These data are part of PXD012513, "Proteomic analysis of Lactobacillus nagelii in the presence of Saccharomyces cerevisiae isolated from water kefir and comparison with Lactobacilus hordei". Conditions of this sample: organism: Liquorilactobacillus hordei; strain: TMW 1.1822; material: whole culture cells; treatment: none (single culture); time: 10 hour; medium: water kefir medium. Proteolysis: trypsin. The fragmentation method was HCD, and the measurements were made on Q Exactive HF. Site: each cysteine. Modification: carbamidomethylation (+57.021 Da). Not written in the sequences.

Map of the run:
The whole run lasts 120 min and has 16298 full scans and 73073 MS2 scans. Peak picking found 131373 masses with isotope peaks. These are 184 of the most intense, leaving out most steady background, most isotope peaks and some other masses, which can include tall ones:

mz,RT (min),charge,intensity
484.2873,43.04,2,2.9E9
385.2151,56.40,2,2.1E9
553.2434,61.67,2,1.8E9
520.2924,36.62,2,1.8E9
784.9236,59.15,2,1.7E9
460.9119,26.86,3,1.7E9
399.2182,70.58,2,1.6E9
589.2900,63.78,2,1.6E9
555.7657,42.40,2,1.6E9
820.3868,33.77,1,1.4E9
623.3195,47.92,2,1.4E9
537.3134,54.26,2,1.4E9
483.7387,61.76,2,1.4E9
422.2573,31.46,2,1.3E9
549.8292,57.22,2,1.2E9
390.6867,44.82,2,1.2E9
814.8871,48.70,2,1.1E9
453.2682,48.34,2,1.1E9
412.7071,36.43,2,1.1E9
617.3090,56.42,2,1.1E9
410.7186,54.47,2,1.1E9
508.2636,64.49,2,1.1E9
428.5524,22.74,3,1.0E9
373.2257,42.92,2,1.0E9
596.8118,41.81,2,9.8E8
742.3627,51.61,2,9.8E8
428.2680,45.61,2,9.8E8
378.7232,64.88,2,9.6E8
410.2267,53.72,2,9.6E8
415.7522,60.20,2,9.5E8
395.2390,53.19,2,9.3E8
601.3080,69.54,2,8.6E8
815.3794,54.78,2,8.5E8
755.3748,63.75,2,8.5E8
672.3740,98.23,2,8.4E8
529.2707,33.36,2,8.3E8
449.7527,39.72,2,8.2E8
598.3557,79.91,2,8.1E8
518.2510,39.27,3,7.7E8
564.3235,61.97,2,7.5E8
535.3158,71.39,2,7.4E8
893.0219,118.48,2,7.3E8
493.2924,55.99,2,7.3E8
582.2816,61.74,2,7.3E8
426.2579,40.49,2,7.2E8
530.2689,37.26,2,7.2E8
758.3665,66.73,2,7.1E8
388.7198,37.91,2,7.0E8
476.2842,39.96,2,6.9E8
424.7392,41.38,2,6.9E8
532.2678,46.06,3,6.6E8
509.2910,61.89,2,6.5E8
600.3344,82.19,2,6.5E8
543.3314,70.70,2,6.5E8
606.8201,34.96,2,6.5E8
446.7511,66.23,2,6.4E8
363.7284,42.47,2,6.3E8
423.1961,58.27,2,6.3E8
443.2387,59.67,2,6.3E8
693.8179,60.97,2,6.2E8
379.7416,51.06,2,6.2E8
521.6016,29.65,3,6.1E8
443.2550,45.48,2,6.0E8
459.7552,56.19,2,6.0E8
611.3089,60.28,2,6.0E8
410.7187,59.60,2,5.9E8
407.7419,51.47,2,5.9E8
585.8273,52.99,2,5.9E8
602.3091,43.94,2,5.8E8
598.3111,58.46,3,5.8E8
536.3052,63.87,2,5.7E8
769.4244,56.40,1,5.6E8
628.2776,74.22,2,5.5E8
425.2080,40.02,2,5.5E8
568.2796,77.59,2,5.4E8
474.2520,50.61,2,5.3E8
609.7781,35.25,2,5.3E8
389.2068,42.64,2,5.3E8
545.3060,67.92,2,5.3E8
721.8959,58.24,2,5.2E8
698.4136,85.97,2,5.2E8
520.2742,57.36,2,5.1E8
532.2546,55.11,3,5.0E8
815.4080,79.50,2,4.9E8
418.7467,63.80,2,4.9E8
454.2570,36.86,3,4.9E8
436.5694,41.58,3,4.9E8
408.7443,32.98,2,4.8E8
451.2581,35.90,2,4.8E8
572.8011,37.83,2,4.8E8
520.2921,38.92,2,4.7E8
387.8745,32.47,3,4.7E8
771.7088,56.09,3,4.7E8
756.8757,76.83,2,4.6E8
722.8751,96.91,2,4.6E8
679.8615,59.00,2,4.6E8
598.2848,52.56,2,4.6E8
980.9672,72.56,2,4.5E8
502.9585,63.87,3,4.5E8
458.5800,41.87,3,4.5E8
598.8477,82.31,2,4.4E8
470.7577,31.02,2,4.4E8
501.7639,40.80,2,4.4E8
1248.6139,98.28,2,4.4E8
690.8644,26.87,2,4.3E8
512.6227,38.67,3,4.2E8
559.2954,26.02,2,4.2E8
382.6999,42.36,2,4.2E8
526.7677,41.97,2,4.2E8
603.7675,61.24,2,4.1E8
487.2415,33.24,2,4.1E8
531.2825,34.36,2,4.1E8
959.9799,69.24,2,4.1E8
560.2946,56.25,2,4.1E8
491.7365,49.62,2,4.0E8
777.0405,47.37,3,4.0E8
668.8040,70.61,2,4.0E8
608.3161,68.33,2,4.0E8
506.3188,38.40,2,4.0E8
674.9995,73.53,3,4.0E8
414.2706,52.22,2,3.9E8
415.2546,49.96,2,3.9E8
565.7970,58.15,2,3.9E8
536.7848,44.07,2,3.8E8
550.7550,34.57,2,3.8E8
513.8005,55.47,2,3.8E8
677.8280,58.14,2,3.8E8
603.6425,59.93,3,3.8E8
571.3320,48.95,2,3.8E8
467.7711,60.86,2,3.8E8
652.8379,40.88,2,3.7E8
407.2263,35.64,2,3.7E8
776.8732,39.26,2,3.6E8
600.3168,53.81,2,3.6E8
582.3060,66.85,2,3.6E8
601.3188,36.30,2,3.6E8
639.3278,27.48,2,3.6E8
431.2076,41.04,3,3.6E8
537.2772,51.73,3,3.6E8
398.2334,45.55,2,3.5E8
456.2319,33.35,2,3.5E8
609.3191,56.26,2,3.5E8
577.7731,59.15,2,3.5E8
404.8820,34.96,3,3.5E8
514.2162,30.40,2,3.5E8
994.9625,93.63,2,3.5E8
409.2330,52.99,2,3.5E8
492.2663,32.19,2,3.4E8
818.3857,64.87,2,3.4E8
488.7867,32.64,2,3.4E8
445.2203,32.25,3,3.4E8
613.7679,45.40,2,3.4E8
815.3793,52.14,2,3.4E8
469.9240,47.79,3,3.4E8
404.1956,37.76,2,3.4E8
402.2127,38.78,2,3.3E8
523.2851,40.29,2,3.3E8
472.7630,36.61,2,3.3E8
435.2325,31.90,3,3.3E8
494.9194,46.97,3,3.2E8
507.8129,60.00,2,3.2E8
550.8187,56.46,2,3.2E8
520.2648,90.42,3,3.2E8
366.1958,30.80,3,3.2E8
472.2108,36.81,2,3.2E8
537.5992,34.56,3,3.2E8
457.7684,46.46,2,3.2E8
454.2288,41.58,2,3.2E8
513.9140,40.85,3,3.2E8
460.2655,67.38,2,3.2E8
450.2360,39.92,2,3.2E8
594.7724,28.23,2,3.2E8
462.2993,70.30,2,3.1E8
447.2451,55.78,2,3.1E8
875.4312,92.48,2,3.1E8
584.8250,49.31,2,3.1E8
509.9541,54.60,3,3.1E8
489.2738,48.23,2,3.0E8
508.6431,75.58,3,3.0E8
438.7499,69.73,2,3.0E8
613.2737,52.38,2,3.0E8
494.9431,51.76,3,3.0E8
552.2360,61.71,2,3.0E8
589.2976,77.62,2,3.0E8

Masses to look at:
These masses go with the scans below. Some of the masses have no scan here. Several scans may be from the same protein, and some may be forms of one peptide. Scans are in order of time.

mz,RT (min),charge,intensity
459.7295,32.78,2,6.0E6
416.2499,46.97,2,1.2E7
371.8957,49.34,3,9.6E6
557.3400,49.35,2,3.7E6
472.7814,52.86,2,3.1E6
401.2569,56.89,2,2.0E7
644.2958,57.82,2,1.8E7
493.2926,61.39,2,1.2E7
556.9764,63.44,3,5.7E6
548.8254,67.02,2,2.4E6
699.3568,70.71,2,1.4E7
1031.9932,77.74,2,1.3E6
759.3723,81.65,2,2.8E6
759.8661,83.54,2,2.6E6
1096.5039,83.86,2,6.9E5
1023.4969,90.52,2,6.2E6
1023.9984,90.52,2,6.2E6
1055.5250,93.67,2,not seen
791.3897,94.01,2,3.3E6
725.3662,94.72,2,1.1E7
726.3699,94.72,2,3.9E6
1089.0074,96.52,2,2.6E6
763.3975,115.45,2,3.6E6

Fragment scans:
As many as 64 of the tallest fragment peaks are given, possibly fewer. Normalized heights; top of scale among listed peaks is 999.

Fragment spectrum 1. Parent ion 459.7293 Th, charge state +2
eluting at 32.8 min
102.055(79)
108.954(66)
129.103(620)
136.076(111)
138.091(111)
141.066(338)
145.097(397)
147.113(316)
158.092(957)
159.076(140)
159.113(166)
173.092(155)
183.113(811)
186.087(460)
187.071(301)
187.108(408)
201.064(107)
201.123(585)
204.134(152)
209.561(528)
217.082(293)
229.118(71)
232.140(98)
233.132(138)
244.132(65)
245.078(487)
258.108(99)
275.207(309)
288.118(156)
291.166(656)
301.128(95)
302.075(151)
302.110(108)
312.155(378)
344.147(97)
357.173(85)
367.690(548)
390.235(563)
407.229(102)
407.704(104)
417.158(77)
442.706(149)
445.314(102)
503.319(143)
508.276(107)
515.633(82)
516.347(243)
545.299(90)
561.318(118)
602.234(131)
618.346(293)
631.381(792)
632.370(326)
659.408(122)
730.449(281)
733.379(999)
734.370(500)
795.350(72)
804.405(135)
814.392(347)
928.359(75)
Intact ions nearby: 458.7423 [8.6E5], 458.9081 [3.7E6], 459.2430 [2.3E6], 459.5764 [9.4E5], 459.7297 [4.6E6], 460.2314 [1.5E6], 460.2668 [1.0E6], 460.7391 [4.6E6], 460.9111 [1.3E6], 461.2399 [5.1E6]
Peak labels: 147.113: y(1) +K, 204.134: y(2) +G, 291.166: y(3) +S, 390.235: y(4) +V, 503.319: y(5) +I, 618.346: y(6) +D, 733.379: y(7) +D, 804.405: y(8) +A, 186.087: b(2) +NA, 129.103: y(1)-18, 187.108: y(2)-17, 158.092: a(2), 344.147: internal DDI
Interpretation: NADDIVSGK (0.99)

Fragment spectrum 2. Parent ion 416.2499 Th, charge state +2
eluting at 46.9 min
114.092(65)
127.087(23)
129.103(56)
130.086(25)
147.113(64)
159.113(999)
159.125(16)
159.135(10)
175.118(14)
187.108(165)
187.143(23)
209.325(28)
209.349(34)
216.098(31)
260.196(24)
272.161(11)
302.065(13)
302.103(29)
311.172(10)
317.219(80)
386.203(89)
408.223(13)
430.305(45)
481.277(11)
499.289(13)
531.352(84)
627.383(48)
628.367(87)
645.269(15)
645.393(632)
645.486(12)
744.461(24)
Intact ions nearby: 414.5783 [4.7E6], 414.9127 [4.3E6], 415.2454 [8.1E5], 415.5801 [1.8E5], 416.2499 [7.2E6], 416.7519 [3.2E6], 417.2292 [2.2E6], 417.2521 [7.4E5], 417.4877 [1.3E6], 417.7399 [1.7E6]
Peak labels: 147.113: y(1) +K, 260.196: y(2) +I, 317.219: y(3) +G, 430.305: y(4) +L, 531.352: y(5) +T, 645.393: y(6) +N, 744.461: y(7) +V, 187.108: b(2) +SV, 129.103: y(1)-18, 130.086: y(1)-17, 627.383: y(6)-18, 628.367: y(6)-17, 159.113: a(2), 216.098: internal NT, 272.161: internal TLG, 386.203: internal NTLG
Interpretation: SVNTLGIK (0.99)

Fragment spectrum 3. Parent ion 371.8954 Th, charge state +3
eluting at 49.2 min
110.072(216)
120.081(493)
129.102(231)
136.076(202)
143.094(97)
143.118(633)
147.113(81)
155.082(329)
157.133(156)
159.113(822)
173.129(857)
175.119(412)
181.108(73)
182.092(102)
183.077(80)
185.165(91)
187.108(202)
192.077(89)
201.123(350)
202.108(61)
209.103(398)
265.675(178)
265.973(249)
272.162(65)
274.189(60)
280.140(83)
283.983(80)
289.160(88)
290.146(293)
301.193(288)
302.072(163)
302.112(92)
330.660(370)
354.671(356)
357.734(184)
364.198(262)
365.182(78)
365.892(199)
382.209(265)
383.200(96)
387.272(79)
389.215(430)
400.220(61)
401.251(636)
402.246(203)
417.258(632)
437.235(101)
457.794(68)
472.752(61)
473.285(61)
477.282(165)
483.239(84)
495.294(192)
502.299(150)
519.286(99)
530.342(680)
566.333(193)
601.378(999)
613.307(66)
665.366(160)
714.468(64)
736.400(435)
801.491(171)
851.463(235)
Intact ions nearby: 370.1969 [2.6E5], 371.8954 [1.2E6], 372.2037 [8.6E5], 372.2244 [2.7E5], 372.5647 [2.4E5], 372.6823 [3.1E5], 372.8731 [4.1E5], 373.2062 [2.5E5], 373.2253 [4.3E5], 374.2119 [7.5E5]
Peak labels: 147.113: y(1) +K, 417.258: y(3) +NR, 530.342: y(4) +I, 265.675: y(4)(2+), 601.378: y(5) +A, 301.193: y(5)(2+), 714.468: y(6) +L, 357.734: y(6)(2+), 801.491: y(7) +S, 401.251: y(7)(2+), 457.794: y(8)(2+) +I, 400.220: b(4), 129.102: y(1)-18, 182.092: b(2)-18, 183.077: b(2)-17, 382.209: b(4)-18, 495.294: b(5)-18, 566.333: b(6)-18, 365.892: precursor-18(3+), 272.162: internal AIS
Interpretation: QAISLAINRK (0.99)
Apparently also in the isolation window: GLAHAYLVDR, 3+, precursor 372.20. Ions: 175.119: y(1), 290.146: y(2), 389.215: y(3), 502.299: y(4), 613.307: b(6), 665.366: y(5), 736.400: y(6)

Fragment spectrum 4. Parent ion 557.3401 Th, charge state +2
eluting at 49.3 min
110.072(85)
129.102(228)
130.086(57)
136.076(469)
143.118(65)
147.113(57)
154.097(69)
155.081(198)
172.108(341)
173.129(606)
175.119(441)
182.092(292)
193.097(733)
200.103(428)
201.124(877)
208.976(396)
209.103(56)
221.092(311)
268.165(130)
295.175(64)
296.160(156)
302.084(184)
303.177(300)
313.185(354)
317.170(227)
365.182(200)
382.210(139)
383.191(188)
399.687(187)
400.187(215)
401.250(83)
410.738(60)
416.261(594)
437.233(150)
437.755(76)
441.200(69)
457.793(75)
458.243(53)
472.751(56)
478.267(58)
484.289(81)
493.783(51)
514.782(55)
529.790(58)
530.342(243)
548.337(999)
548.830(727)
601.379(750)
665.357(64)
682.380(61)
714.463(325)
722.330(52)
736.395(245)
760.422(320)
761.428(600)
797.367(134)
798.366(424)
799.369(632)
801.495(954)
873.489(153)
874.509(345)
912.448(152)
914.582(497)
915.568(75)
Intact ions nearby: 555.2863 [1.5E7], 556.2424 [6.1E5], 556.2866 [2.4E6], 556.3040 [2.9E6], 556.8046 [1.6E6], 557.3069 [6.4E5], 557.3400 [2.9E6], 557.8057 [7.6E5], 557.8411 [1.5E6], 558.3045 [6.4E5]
Same neutral mass as scan 3, in a different charge state and at about the same time. Shared peaks include that scan's y(1), y(4), y(5), y(6), y(7), y(7)(2+) and y(8)(2+).
Peak labels: 147.113: y(1) +K, 530.342: y(4) +INR, 601.379: y(5) +A, 714.463: y(6) +L, 801.495: y(7) +S, 401.250: y(7)(2+), 914.582: y(8) +I, 457.793: y(8)(2+), 200.103: b(2) +QA, 313.185: b(3) +I, 484.289: b(9)(2+), 129.102: y(1)-18, 130.086: y(1)-17, 182.092: b(2)-18, 295.175: b(3)-18, 296.160: b(3)-17, 382.210: b(4)-18, 383.191: b(4)-17, 172.108: a(2), 548.337: precursor-18(2+), 548.830: precursor-17(2+)
Interpretation: QAISLAINRK (0.99)

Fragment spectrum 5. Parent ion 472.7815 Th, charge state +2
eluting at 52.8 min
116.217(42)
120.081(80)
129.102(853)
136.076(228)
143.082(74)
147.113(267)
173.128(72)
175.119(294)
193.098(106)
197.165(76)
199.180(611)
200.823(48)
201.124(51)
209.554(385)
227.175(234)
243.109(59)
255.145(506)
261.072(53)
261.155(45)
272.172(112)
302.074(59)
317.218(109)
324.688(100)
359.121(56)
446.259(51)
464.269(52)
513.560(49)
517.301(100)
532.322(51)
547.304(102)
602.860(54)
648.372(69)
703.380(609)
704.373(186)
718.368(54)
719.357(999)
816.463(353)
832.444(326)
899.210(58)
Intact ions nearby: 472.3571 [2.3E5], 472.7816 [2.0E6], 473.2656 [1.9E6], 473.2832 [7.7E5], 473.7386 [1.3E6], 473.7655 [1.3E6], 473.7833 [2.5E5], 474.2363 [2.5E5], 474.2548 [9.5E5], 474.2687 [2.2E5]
Peak labels: 147.113: y(1) +K, 317.218: y(3) +GL, 446.259: y(4) +E, 517.301: y(5) +A, 703.380: y(6) +W, 816.463: y(7) +L, 129.102: y(1)-18, 464.269: precursor-17(2+)
Interpretation: KLWAEGLK (0.99)

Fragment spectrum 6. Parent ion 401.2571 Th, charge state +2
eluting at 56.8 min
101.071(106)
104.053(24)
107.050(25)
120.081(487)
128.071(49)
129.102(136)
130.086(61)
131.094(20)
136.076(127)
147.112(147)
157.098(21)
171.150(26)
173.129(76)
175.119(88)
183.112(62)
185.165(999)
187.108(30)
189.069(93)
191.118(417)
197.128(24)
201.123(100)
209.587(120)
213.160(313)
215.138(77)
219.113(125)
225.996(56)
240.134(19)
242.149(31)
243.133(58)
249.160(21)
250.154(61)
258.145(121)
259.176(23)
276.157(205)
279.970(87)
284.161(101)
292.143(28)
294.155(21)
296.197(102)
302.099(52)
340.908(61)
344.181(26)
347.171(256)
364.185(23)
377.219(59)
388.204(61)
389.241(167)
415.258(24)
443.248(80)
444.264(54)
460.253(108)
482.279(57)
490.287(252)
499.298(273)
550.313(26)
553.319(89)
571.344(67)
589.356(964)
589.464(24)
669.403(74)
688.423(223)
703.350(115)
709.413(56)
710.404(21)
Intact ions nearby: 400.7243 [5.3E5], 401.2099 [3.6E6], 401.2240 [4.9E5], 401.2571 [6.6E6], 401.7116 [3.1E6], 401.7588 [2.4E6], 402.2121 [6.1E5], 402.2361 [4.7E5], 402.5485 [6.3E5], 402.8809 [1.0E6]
Peak labels: 147.112: y(1) +K, 276.157: y(2) +E, 389.241: y(3) +L, 490.287: y(4) +T, 589.356: y(5) +V, 688.423: y(6) +V, 213.160: b(2) +LV, 129.102: y(1)-18, 130.086: y(1)-17, 258.145: y(2)-18, 571.344: y(5)-18, 185.165: a(2), 173.129: internal VT-28, 183.112: internal VT-18, 197.128: internal TL-18, 201.123: internal VT, 215.138: internal TL, 243.133: internal LE, 344.181: internal TLE, 443.248: internal VTLE
Interpretation: LVVTLEK (0.99)

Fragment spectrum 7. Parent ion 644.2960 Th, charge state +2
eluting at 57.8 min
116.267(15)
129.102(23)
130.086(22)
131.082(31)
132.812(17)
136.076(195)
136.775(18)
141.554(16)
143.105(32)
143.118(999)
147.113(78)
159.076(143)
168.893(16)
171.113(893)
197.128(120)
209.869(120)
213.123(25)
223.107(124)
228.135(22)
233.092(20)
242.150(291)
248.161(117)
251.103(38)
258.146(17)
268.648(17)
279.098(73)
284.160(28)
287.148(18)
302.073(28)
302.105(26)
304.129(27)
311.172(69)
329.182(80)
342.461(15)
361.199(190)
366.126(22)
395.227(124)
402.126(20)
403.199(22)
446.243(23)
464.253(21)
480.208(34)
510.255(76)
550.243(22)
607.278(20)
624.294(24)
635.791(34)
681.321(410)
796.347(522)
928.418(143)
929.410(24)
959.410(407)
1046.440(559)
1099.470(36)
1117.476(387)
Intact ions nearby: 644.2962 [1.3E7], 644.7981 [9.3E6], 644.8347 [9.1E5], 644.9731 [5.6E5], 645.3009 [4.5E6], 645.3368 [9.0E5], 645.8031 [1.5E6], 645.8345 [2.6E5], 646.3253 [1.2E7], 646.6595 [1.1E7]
Peak labels: 147.113: y(1) +K, 248.161: y(2) +T, 395.227: y(3) +F, 510.255: y(4) +D, 624.294: y(5) +N, 681.321: y(6) +G, 796.347: y(7) +D, 959.410: y(8) +Y, 480.208: y(8)(2+), 1046.440: y(9) +S, 1117.476: y(10) +A, 171.113: b(2) +GL, 242.150: b(3) +A, 329.182: b(4) +S, 607.278: b(6) +YD, 129.102: y(1)-18, 130.086: y(1)-17, 1099.470: y(10)-18, 550.243: y(10)-18(2+), 311.172: b(4)-18, 143.118: a(2), 131.082: internal AS-28, 159.076: internal AS, 223.107: internal SY-28, 233.092: internal SY-18, 251.103: internal SY, 279.098: internal YD, 366.126: internal SYD, 402.126: internal DGND, 136.076: imm Y
Interpretation: GLASYDGNDFTK (0.99)

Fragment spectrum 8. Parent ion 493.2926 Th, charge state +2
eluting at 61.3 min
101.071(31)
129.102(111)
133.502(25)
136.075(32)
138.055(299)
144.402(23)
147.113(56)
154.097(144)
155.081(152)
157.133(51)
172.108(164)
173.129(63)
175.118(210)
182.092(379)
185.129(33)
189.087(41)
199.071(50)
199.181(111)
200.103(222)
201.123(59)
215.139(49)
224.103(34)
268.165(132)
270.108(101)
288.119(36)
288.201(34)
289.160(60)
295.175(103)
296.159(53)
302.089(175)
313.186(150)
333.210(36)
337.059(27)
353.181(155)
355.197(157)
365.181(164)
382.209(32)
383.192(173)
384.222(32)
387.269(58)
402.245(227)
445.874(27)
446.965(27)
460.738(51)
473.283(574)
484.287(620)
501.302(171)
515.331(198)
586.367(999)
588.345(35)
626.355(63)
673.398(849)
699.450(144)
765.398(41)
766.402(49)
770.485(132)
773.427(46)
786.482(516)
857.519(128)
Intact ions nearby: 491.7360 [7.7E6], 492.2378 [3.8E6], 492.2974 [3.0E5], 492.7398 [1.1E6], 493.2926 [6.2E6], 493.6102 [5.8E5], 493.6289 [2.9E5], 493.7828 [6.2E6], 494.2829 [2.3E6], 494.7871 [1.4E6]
Relative to scan 3, this peptide measures about 128.09 Da lighter. Moved by the same mass: scan 3's y(3) to 289.160 (y(2) here), y(4) to 402.245 (y(3) here), y(5) to 473.283 (y(4) here), y(6) to 586.367 (y(5) here), y(7) to 673.398 (y(6) here).
Peak labels: 175.118: y(1) +R, 289.160: y(2) +N, 402.245: y(3) +I, 473.283: y(4) +A, 586.367: y(5) +L, 673.398: y(6) +S, 786.482: y(7) +I, 857.519: y(8) +A, 200.103: b(2) +QA, 313.186: b(3) +I, 182.092: b(2)-18, 295.175: b(3)-18, 296.159: b(3)-17, 382.209: b(4)-18, 383.192: b(4)-17, 101.071: a(1), 172.108: a(2), 484.287: precursor-18(2+), 157.133: internal AI-28, 173.129: internal IS-28, 185.129: internal AI, 201.123: internal IS
Interpretation: QAISLAINR (0.99)

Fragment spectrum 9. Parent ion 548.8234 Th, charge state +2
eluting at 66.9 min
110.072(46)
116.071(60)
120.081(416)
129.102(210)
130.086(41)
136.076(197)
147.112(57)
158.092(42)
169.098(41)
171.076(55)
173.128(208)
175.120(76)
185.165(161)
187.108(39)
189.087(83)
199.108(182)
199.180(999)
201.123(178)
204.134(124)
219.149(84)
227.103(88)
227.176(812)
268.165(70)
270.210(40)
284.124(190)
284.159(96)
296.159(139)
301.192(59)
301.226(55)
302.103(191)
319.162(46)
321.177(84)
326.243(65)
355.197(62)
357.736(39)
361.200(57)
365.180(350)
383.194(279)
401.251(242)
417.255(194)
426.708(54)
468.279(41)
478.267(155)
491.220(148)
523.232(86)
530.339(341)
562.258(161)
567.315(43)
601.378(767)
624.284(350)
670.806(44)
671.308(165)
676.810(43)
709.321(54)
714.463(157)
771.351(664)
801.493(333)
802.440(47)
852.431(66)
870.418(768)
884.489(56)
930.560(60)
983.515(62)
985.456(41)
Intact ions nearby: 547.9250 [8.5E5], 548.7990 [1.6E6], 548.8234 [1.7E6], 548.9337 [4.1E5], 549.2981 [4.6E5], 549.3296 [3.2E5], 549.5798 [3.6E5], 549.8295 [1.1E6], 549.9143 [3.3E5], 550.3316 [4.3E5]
Relative to scan 3, the neutral mass is about 17.03 Da lighter. Shared peaks include that scan's y(3), y(4), y(5), y(5)(2+), y(6), y(6)(2+), y(7) and y(7)(2+). Moved by the same mass: scan 3's b(4) to 383.194.
Peak labels: 147.112: y(1) +K, 417.255: y(3) +NR, 530.339: y(4) +I, 601.378: y(5) +A, 301.192: y(5)(2+), 714.463: y(6) +L, 357.736: y(6)(2+), 801.493: y(7) +S, 401.251: y(7)(2+), 296.159: b(3) +[Gln->pyro-Glu]-QAI, 383.194: b(4) +S, 567.315: b(6) +LA, 129.102: y(1)-18, 130.086: y(1)-17, 365.180: b(4)-18, 478.267: b(5)-18, 268.165: a(3), 355.197: a(4)
Interpretation: [Gln->pyro-Glu]-QAISLAINRK (0.90)

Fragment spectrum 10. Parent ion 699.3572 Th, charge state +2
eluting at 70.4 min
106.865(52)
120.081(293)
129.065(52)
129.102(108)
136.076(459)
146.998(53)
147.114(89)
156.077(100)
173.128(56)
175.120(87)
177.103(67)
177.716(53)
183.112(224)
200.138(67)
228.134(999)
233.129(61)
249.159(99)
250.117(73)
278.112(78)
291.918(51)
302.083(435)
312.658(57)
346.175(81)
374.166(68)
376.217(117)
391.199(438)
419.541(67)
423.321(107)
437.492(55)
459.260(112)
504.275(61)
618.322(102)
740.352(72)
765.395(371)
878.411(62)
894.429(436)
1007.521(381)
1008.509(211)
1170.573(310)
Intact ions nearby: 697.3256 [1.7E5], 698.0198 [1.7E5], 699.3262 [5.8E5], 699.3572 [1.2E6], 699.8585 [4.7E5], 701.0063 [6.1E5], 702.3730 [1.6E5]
Peak labels: 147.114: y(1) +K, 376.217: y(3) +TQ, 618.322: y(5) +NQ, 765.395: y(6) +F, 1007.521: y(8) +LE, 1170.573: y(9) +Y, 228.134: b(2) +IN, 391.199: b(3) +Y, 504.275: b(4) +L, 894.429: b(7) +EFN, 129.102: y(1)-18, 374.166: b(3)-17, 200.138: a(2), 250.117: internal NY-28, 278.112: internal NY, 120.081: imm F, 136.076: imm Y
Interpretation: INYLEFNQTQK (0.99)

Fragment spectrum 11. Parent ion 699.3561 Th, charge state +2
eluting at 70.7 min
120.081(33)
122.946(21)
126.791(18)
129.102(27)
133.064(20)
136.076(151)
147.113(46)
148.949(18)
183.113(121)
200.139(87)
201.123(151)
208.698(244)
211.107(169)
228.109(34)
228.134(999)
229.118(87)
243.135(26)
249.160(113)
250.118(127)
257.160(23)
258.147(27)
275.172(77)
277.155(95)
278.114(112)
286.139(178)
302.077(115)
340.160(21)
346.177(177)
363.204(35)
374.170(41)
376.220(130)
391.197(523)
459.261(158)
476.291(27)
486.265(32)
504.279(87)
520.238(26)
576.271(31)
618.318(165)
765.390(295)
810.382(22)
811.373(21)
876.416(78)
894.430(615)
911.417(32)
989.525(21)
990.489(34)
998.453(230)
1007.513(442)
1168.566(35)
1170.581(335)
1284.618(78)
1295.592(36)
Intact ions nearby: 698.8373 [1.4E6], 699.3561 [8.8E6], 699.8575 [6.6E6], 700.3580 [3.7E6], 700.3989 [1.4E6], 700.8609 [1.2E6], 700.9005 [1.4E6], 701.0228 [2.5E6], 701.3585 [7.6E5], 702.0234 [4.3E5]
Same precursor as scan 10 and at about the same time. The peaks in common include that scan's b(4), b(7), y(1), y(3), y(5), y(6), y(8) and y(9).
Peak labels: 147.113: y(1) +K, 275.172: y(2) +Q, 376.220: y(3) +T, 618.318: y(5) +NQ, 765.390: y(6) +F, 1007.513: y(8) +LE, 1170.581: y(9) +Y, 1284.618: y(10) +N, 228.134: b(2) +IN, 391.197: b(3) +Y, 504.279: b(4) +L, 894.430: b(7) +EFN, 129.102: y(1)-18, 257.160: y(2)-18, 258.147: y(2)-17, 990.489: y(8)-17, 211.107: b(2)-17, 374.170: b(3)-17, 486.265: b(4)-18, 876.416: b(7)-18, 200.139: a(2), 363.204: a(3), 476.291: a(4), 243.135: internal LE, 249.160: internal YL-28, 250.118: internal NY-28, 277.155: internal YL, 278.114: internal NY, 520.238: internal NYLE, 120.081: imm F, 136.076: imm Y
Interpretation: INYLEFNQTQK (0.99)

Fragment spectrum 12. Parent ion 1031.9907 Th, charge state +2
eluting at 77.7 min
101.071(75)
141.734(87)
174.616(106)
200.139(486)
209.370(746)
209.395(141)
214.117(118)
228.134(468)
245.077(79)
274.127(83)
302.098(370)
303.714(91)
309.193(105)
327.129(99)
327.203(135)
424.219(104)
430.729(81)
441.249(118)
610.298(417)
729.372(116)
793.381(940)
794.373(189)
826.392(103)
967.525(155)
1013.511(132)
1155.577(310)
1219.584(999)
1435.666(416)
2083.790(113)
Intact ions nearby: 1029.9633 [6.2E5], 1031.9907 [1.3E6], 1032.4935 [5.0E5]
Peak labels: 793.381: y(7), 1219.584: y(11), 610.298: y(11)(2+), 1435.666: y(13) +SE, 228.134: b(2) +QV, 327.203: b(3) +V, 441.249: b(4) +N, 309.193: b(3)-18, 424.219: b(4)-17, 101.071: a(1), 200.139: a(2), 214.117: internal VN
Interpretation: QVVNWSEPSELPSM[Oxidation]DISK at M+1 (0.85)

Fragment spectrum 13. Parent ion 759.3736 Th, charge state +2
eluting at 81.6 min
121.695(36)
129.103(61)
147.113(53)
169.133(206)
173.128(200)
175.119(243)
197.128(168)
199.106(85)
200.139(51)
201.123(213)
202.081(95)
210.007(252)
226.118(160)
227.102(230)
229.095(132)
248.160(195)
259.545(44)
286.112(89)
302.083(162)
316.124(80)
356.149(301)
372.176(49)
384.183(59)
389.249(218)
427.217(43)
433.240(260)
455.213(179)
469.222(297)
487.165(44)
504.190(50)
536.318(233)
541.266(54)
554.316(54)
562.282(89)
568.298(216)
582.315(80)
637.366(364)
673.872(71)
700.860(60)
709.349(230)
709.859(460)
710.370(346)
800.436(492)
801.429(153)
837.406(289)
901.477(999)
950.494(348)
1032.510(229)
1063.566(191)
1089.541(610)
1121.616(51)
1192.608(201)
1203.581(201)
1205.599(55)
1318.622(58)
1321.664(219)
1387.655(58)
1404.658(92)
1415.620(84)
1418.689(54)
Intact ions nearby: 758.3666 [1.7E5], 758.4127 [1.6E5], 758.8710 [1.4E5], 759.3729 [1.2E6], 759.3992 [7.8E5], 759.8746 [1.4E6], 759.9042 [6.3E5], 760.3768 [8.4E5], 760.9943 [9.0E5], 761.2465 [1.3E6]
Peak labels: 175.119: y(1) +R, 389.249: y(3) +TL, 536.318: y(4) +F, 637.366: y(5) +T, 800.436: y(6) +Y, 901.477: y(7) +T, 1032.510: y(8) +M, 1089.541: y(9) +G, 1203.581: y(10) +N, 1404.658: y(12) +SN, 201.123: b(2) +IS, 173.128: a(2), 286.112: internal NNG, 316.124: internal SNN
Interpretation: ISNNGMTYTFTLR (0.99)
Apparently also in the isolation window: VPEELLQFEGQTK, 2+, precursor 759.40. Ions: 147.113: y(1), 197.128: b(2), 248.160: y(2), 433.240: y(4), 455.213: b(4), 562.282: y(5), 568.298: b(5), 709.349: y(6), 837.406: y(7), 950.494: y(8), 1321.664: y(11)

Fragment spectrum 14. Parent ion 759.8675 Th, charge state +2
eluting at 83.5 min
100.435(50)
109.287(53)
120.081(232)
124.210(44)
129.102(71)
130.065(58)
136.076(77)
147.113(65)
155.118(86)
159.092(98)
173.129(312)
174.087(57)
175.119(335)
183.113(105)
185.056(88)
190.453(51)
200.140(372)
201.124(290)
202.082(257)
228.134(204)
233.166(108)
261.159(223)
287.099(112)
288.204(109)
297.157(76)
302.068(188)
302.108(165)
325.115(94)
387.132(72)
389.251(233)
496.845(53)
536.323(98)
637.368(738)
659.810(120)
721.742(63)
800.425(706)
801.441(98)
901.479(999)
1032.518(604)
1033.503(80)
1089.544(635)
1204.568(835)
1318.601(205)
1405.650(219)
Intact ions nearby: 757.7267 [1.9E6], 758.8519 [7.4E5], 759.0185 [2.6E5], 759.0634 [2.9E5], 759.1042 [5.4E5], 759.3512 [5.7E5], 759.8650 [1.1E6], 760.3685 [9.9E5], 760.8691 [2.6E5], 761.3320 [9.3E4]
Relative to scan 13, this peptide measures about 0.99 Da heavier. Shared peaks include scan 13's y(1), y(3), y(4), y(5), y(6), y(7), y(8) and y(9). Moved by the same mass: scan 13's y(10) to 1204.568, y(12) to 1405.650.
Peak labels: 175.119: y(1) +R, 288.204: y(2) +L, 389.251: y(3) +T, 536.323: y(4) +F, 637.368: y(5) +T, 800.425: y(6) +Y, 901.479: y(7) +T, 1032.518: y(8) +M, 1089.544: y(9) +G, 1204.568: y(10) +N[Deamidated], 1318.601: y(11) +N, 659.810: y(11)(2+), 1405.650: y(12) +S, 201.124: b(2) +IS, 183.113: b(2)-18, 297.157: b(3)-18, 173.129: a(2), 174.087: internal SN-28, 202.082: internal SN, 287.099: internal NN[Deamidated]G, 120.081: imm F, 136.076: imm Y
Interpretation: ISNN[Deamidated]GMTYTFTLR (0.99)

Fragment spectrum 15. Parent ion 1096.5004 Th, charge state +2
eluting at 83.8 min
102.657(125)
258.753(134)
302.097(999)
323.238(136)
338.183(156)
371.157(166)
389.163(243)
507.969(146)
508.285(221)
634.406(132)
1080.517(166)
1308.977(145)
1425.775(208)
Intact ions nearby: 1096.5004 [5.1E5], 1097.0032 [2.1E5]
Peak labels: 338.183: y(2) +YR, 508.285: y(4) +GL, 1080.517: y(9), 389.163: b(4), 371.157: b(4)-18
Interpretation: ATDTISFDM[Oxidation]LNNTNEGLYR at M+1 (0.60)

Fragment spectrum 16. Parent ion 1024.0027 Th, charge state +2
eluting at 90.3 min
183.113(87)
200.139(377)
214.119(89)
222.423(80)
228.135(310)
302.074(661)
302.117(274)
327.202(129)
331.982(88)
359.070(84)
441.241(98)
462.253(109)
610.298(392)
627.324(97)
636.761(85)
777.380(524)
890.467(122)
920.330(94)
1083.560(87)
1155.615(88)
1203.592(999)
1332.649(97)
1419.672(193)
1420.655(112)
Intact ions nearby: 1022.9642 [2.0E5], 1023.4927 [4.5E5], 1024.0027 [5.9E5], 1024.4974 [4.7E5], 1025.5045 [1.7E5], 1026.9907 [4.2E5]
Peak labels: 462.253: y(4), 777.380: y(7) +PSM, 890.467: y(8) +L, 1203.592: y(11) +PSE, 1332.649: y(12) +E, 1419.672: y(13) +S, 228.135: b(2) +QV, 327.202: b(3) +V, 441.241: b(4) +N, 627.324: b(5) +W, 610.298: b(5)-17, 200.139: a(2), 214.119: internal VN
Interpretation: QVVNWSEPSELPSMDISK at M+1 (0.99)

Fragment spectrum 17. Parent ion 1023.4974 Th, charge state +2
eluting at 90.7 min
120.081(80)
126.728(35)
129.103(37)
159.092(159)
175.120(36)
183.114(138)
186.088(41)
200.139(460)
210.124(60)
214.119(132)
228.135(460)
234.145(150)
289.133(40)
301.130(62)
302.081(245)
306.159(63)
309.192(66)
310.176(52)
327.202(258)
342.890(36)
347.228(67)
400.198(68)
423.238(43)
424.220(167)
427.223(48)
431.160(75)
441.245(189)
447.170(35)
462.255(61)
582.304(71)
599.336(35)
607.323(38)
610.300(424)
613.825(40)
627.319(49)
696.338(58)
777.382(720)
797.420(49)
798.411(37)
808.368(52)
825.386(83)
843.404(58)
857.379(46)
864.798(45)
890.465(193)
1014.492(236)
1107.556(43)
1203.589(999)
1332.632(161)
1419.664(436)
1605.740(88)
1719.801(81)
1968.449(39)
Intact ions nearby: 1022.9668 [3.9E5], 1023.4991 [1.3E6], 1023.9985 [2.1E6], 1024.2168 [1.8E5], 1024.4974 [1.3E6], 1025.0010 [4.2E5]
Peak labels: 234.145: y(2) +SK, 347.228: y(3) +I, 462.255: y(4) +D, 777.382: y(7) +PSM, 890.465: y(8) +L, 1203.589: y(11) +PSE, 1332.632: y(12) +E, 1419.664: y(13) +S, 1605.740: y(14) +W, 1719.801: y(15) +N, 228.135: b(2) +QV, 327.202: b(3) +V, 441.245: b(4) +N, 627.319: b(5) +W, 843.404: b(7) +SE, 129.103: y(1)-18, 210.124: b(2)-18, 309.192: b(3)-18, 310.176: b(3)-17, 423.238: b(4)-18, 424.220: b(4)-17, 610.300: b(5)-17, 696.338: b(6)-18, 825.386: b(7)-18, 200.139: a(2), 1014.492: precursor-18(2+), 214.119: internal VN, 301.130: internal NW, 400.198: internal VNW, 431.160: internal PSMD, 159.092: imm W
Interpretation: QVVNWSEPSELPSMDISK (0.99)

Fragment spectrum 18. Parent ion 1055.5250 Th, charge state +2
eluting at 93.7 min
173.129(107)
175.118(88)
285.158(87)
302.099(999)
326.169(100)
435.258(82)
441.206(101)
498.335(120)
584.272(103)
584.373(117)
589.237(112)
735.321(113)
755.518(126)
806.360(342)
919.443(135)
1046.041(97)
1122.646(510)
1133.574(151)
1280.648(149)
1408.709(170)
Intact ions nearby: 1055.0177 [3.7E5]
Peak labels: 735.321: y(7), 806.360: y(8) +A, 919.443: y(9) +L, 1133.574: y(11) +TL, 1280.648: y(12) +F, 1408.709: y(13) +Q, 584.272: b(6)-18, 302.099: internal ADD
Interpretation: ELGTNSVQFTLLADDTDAAK at M+1 (0.90)

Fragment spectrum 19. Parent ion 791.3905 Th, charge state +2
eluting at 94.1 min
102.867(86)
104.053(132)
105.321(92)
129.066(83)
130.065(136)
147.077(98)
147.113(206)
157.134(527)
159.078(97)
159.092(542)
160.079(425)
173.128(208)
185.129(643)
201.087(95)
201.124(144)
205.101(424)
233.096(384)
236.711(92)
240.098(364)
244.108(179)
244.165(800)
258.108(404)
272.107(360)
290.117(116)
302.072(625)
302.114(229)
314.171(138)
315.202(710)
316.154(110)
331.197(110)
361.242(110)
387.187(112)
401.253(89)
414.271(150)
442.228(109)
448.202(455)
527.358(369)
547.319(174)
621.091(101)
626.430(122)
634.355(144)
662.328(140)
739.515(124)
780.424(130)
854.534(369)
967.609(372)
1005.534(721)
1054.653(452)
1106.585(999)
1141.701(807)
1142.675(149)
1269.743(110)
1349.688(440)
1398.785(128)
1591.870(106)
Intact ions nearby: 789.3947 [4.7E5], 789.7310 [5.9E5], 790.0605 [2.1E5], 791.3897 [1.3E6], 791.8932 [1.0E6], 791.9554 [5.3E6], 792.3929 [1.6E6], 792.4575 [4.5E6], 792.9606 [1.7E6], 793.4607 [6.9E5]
Peak labels: 147.113: y(1) +K, 361.242: y(3) +TL, 547.319: y(4) +W, 634.355: y(5) +S, 1005.534: y(9), 1106.585: y(10) +T, 1349.688: y(12) +GW, 233.096: b(2) +MT, 290.117: b(3) +G, 272.107: b(3)-18, 205.101: a(2), 104.053: imm M, 159.092: imm W
Interpretation: MTGWTGSNLSWTLK (0.99)
Apparently also in the isolation window: LAEQSSLDLVLVAPK, 2+, precursor 791.96. Ions: 185.129: b(2), 244.165: y(2), 314.171: b(3), 315.202: y(3), 414.271: y(4), 442.228: b(4), 527.358: y(5), 854.534: y(8), 1054.653: y(10), 1269.743: y(12), 1398.785: y(13)

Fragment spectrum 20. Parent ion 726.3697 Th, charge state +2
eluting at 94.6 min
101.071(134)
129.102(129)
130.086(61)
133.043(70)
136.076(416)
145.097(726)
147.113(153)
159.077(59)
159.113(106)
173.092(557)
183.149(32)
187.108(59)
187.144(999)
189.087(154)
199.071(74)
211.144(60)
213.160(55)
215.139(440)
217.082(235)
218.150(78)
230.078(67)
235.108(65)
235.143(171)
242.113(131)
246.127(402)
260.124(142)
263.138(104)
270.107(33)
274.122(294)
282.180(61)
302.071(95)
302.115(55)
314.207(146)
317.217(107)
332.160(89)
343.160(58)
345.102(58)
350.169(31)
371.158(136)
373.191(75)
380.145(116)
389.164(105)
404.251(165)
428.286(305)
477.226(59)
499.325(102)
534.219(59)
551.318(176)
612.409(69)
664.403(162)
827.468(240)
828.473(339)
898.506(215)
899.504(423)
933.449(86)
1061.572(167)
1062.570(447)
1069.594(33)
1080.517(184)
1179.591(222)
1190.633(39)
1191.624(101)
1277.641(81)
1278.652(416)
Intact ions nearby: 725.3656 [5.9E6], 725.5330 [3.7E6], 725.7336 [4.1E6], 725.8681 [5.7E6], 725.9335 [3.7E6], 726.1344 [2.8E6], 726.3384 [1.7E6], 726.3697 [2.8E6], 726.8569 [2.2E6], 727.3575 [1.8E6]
Peak labels: 147.113: y(1) +K, 317.217: y(3) +GI, 404.251: y(4) +S, 551.318: y(5) +F, 664.403: y(6) +L, 827.468: y(7) +Y, 898.506: y(8) +A, 1061.572: y(9) +Y, 1277.641: y(11) +SE, 173.092: b(2) +TA, 260.124: b(3) +S, 389.164: b(4) +E, 129.102: y(1)-18, 130.086: y(1)-17, 242.113: b(3)-18, 371.158: b(4)-18, 534.219: b(5)-18, 145.097: a(2), 380.145: internal SEY, 136.076: imm Y, 828.473: y(7) isotope, 899.504: y(8) isotope, 1062.570: y(9) isotope, 1278.652: y(11) isotope
Interpretation: TASEYAYLFSGIK at M+2 (0.99)

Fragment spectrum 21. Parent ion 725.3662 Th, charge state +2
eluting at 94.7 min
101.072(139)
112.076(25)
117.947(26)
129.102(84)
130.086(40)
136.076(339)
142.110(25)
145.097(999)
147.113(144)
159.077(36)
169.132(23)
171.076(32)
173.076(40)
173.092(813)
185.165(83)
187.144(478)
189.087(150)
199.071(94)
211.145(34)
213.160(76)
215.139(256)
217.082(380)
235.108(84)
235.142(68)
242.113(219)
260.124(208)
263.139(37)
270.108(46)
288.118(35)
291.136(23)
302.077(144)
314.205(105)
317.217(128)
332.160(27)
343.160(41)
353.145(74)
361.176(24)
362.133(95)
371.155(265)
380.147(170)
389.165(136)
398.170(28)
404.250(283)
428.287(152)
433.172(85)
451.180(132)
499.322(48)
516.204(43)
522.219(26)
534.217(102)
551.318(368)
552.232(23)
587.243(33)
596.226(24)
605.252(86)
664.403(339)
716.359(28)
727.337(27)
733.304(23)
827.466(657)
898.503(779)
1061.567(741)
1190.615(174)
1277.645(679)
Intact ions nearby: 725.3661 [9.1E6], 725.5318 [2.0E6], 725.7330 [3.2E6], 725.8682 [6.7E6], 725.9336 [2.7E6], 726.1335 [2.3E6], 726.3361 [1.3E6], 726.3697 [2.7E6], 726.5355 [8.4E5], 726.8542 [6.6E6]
Peak labels: 147.113: y(1) +K, 317.217: y(3) +GI, 404.250: y(4) +S, 551.318: y(5) +F, 664.403: y(6) +L, 827.466: y(7) +Y, 898.503: y(8) +A, 1061.567: y(9) +Y, 1190.615: y(10) +E, 1277.645: y(11) +S, 173.092: b(2) +TA, 260.124: b(3) +S, 389.165: b(4) +E, 552.232: b(5) +Y, 129.102: y(1)-18, 130.086: y(1)-17, 242.113: b(3)-18, 371.155: b(4)-18, 534.217: b(5)-18, 605.252: b(6)-18, 145.097: a(2), 716.359: precursor-18(2+), 159.077: internal AS, 189.087: internal SE-28, 199.071: internal SE-18, 217.082: internal SE, 235.108: internal YA, 270.108: internal ASE-18, 288.118: internal ASE, 362.133: internal SEY-18, 380.147: internal SEY, 398.170: internal YAY, 451.180: internal ASEY, 136.076: imm Y
Interpretation: TASEYAYLFSGIK (0.99)

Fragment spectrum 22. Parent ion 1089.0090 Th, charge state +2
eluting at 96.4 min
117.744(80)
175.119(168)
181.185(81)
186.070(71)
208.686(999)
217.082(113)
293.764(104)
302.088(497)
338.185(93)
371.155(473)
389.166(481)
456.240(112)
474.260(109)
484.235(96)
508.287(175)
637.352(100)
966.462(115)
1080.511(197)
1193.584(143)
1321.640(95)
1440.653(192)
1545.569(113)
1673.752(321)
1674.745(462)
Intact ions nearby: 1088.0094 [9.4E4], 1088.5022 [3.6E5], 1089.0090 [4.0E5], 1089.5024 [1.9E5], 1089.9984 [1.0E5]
Peak labels: 175.119: y(1) +R, 338.185: y(2) +Y, 508.287: y(4) +GL, 966.462: y(8), 1080.511: y(9) +N, 1193.584: y(10) +L, 1673.752: y(14), 389.166: b(4), 371.155: b(4)-18, 484.235: b(5)-18, 217.082: internal TD, 1674.745: y(14) isotope
Interpretation: ATDTISFDMLNNTNEGLYR at M+2 (0.90)

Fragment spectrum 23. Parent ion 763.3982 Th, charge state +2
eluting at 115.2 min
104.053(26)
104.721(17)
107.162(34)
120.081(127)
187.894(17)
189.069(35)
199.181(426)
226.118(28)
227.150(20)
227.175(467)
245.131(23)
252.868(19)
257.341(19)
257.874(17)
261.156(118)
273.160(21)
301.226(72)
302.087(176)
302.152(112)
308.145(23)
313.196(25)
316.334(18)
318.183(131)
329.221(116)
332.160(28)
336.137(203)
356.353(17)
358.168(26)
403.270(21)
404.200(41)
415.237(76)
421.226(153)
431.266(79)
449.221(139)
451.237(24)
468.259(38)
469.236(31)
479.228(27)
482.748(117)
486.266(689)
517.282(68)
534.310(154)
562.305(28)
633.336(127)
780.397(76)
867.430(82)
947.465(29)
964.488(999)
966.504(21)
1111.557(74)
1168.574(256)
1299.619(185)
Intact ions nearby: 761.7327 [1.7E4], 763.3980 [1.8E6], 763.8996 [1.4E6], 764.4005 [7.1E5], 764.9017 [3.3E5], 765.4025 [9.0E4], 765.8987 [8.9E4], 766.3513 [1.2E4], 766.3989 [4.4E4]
Peak labels: 261.156: y(2) +NK, 486.266: y(4) +PQ, 633.336: y(5) +F, 780.397: y(6) +F, 867.430: y(7) +S, 964.488: y(8) +P, 482.748: y(8)(2+), 1111.557: y(9) +F, 1168.574: y(10) +G, 1299.619: y(11) +M, 227.175: b(2) +LL, 415.237: b(4) +MG, 562.305: b(5) +F, 468.259: y(4)-18, 469.236: y(4)-17, 947.465: y(8)-17, 199.181: a(2), 534.310: a(5), 189.069: internal MG, 226.118: internal PQ, 245.131: internal LM, 302.152: internal LMG, 332.160: internal FPS, 336.137: internal MGF, 449.221: internal LMGF, 479.228: internal FPSF, 104.053: imm M, 120.081: imm F
Interpretation: LLMGFPSFFPQNK (0.99)

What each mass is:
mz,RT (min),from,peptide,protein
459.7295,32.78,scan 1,NADDIVSGK,Peptide ABC transporter substrate-binding protein (A0A3S6QWT5)
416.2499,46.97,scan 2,SVNTLGIK,Peptide ABC transporter substrate-binding protein (A0A3S6QWT5)
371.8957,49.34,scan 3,QAISLAINRK,Peptide ABC transporter substrate-binding protein (A0A3S6QWT5)
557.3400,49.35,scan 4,QAISLAINRK,Peptide ABC transporter substrate-binding protein (A0A3S6QWT5)
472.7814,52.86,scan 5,KLWAEGLK,Peptide ABC transporter substrate-binding protein (A0A3S6QWT5)
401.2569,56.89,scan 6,LVVTLEK,Peptide ABC transporter substrate-binding protein (A0A3S6QWT5)
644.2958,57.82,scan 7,GLASYDGNDFTK,Peptide ABC transporter substrate-binding protein (A0A3S6QWT5)
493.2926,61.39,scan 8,QAISLAINR,Peptide ABC transporter substrate-binding protein (A0A3S6QWT5)
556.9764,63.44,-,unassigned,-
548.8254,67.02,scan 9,[Gln->pyro-Glu]-QAISLAINRK,Peptide ABC transporter substrate-binding protein (A0A3S6QWT5)
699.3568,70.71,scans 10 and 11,INYLEFNQTQK,Peptide ABC transporter substrate-binding protein (A0A3S6QWT5)
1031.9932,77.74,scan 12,QVVNWSEPSELPSM[Oxidation]DISK at M+1,Peptide ABC transporter substrate-binding protein (A0A3S6QWT5)
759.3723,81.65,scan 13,ISNNGMTYTFTLR,Peptide ABC transporter substrate-binding protein (A0A3S6QWT5)
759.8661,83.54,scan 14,ISNN[Deamidated]GMTYTFTLR,Peptide ABC transporter substrate-binding protein (A0A3S6QWT5)
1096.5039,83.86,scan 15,ATDTISFDM[Oxidation]LNNTNEGLYR at M+1 (uncertain),"Peptide ABC transporter substrate-binding protein (A0A3S6QWT5), if the peptide is right"
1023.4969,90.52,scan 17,QVVNWSEPSELPSMDISK,Peptide ABC transporter substrate-binding protein (A0A3S6QWT5)
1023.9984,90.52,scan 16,QVVNWSEPSELPSMDISK at M+1,Peptide ABC transporter substrate-binding protein (A0A3S6QWT5)
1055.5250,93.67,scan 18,ELGTNSVQFTLLADDTDAAK at M+1,Peptide ABC transporter substrate-binding protein (A0A3S6QWT5)
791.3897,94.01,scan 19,MTGWTGSNLSWTLK,Peptide ABC transporter substrate-binding protein (A0A3S6QWT5)
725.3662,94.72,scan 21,TASEYAYLFSGIK,Peptide ABC transporter substrate-binding protein (A0A3S6QWT5)
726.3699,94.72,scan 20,TASEYAYLFSGIK at M+2,Peptide ABC transporter substrate-binding protein (A0A3S6QWT5)
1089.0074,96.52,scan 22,ATDTISFDMLNNTNEGLYR at M+2,Peptide ABC transporter substrate-binding protein (A0A3S6QWT5)
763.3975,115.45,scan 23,LLMGFPSFFPQNK,Peptide ABC transporter substrate-binding protein (A0A3S6QWT5)

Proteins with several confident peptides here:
- Scans 1, 2, 3, 4, 5, 6, 7, 8, 9, 10, 11, 12, 13, 14, 16, 17, 18, 19, 20, 21, 22 and 23: 15 peptides of Peptide ABC transporter substrate-binding protein (BSQ49_11180, A0A3S6QWT5, Liquorilactobacillus hordei). These scans cover residues 34-70, 87-99, 127-148, 150-157, 164-170, 177-189, 214-227, 290-300, 309-318, 339-350 and 367-394 of its 540 residues. Scan 15 may belong here too.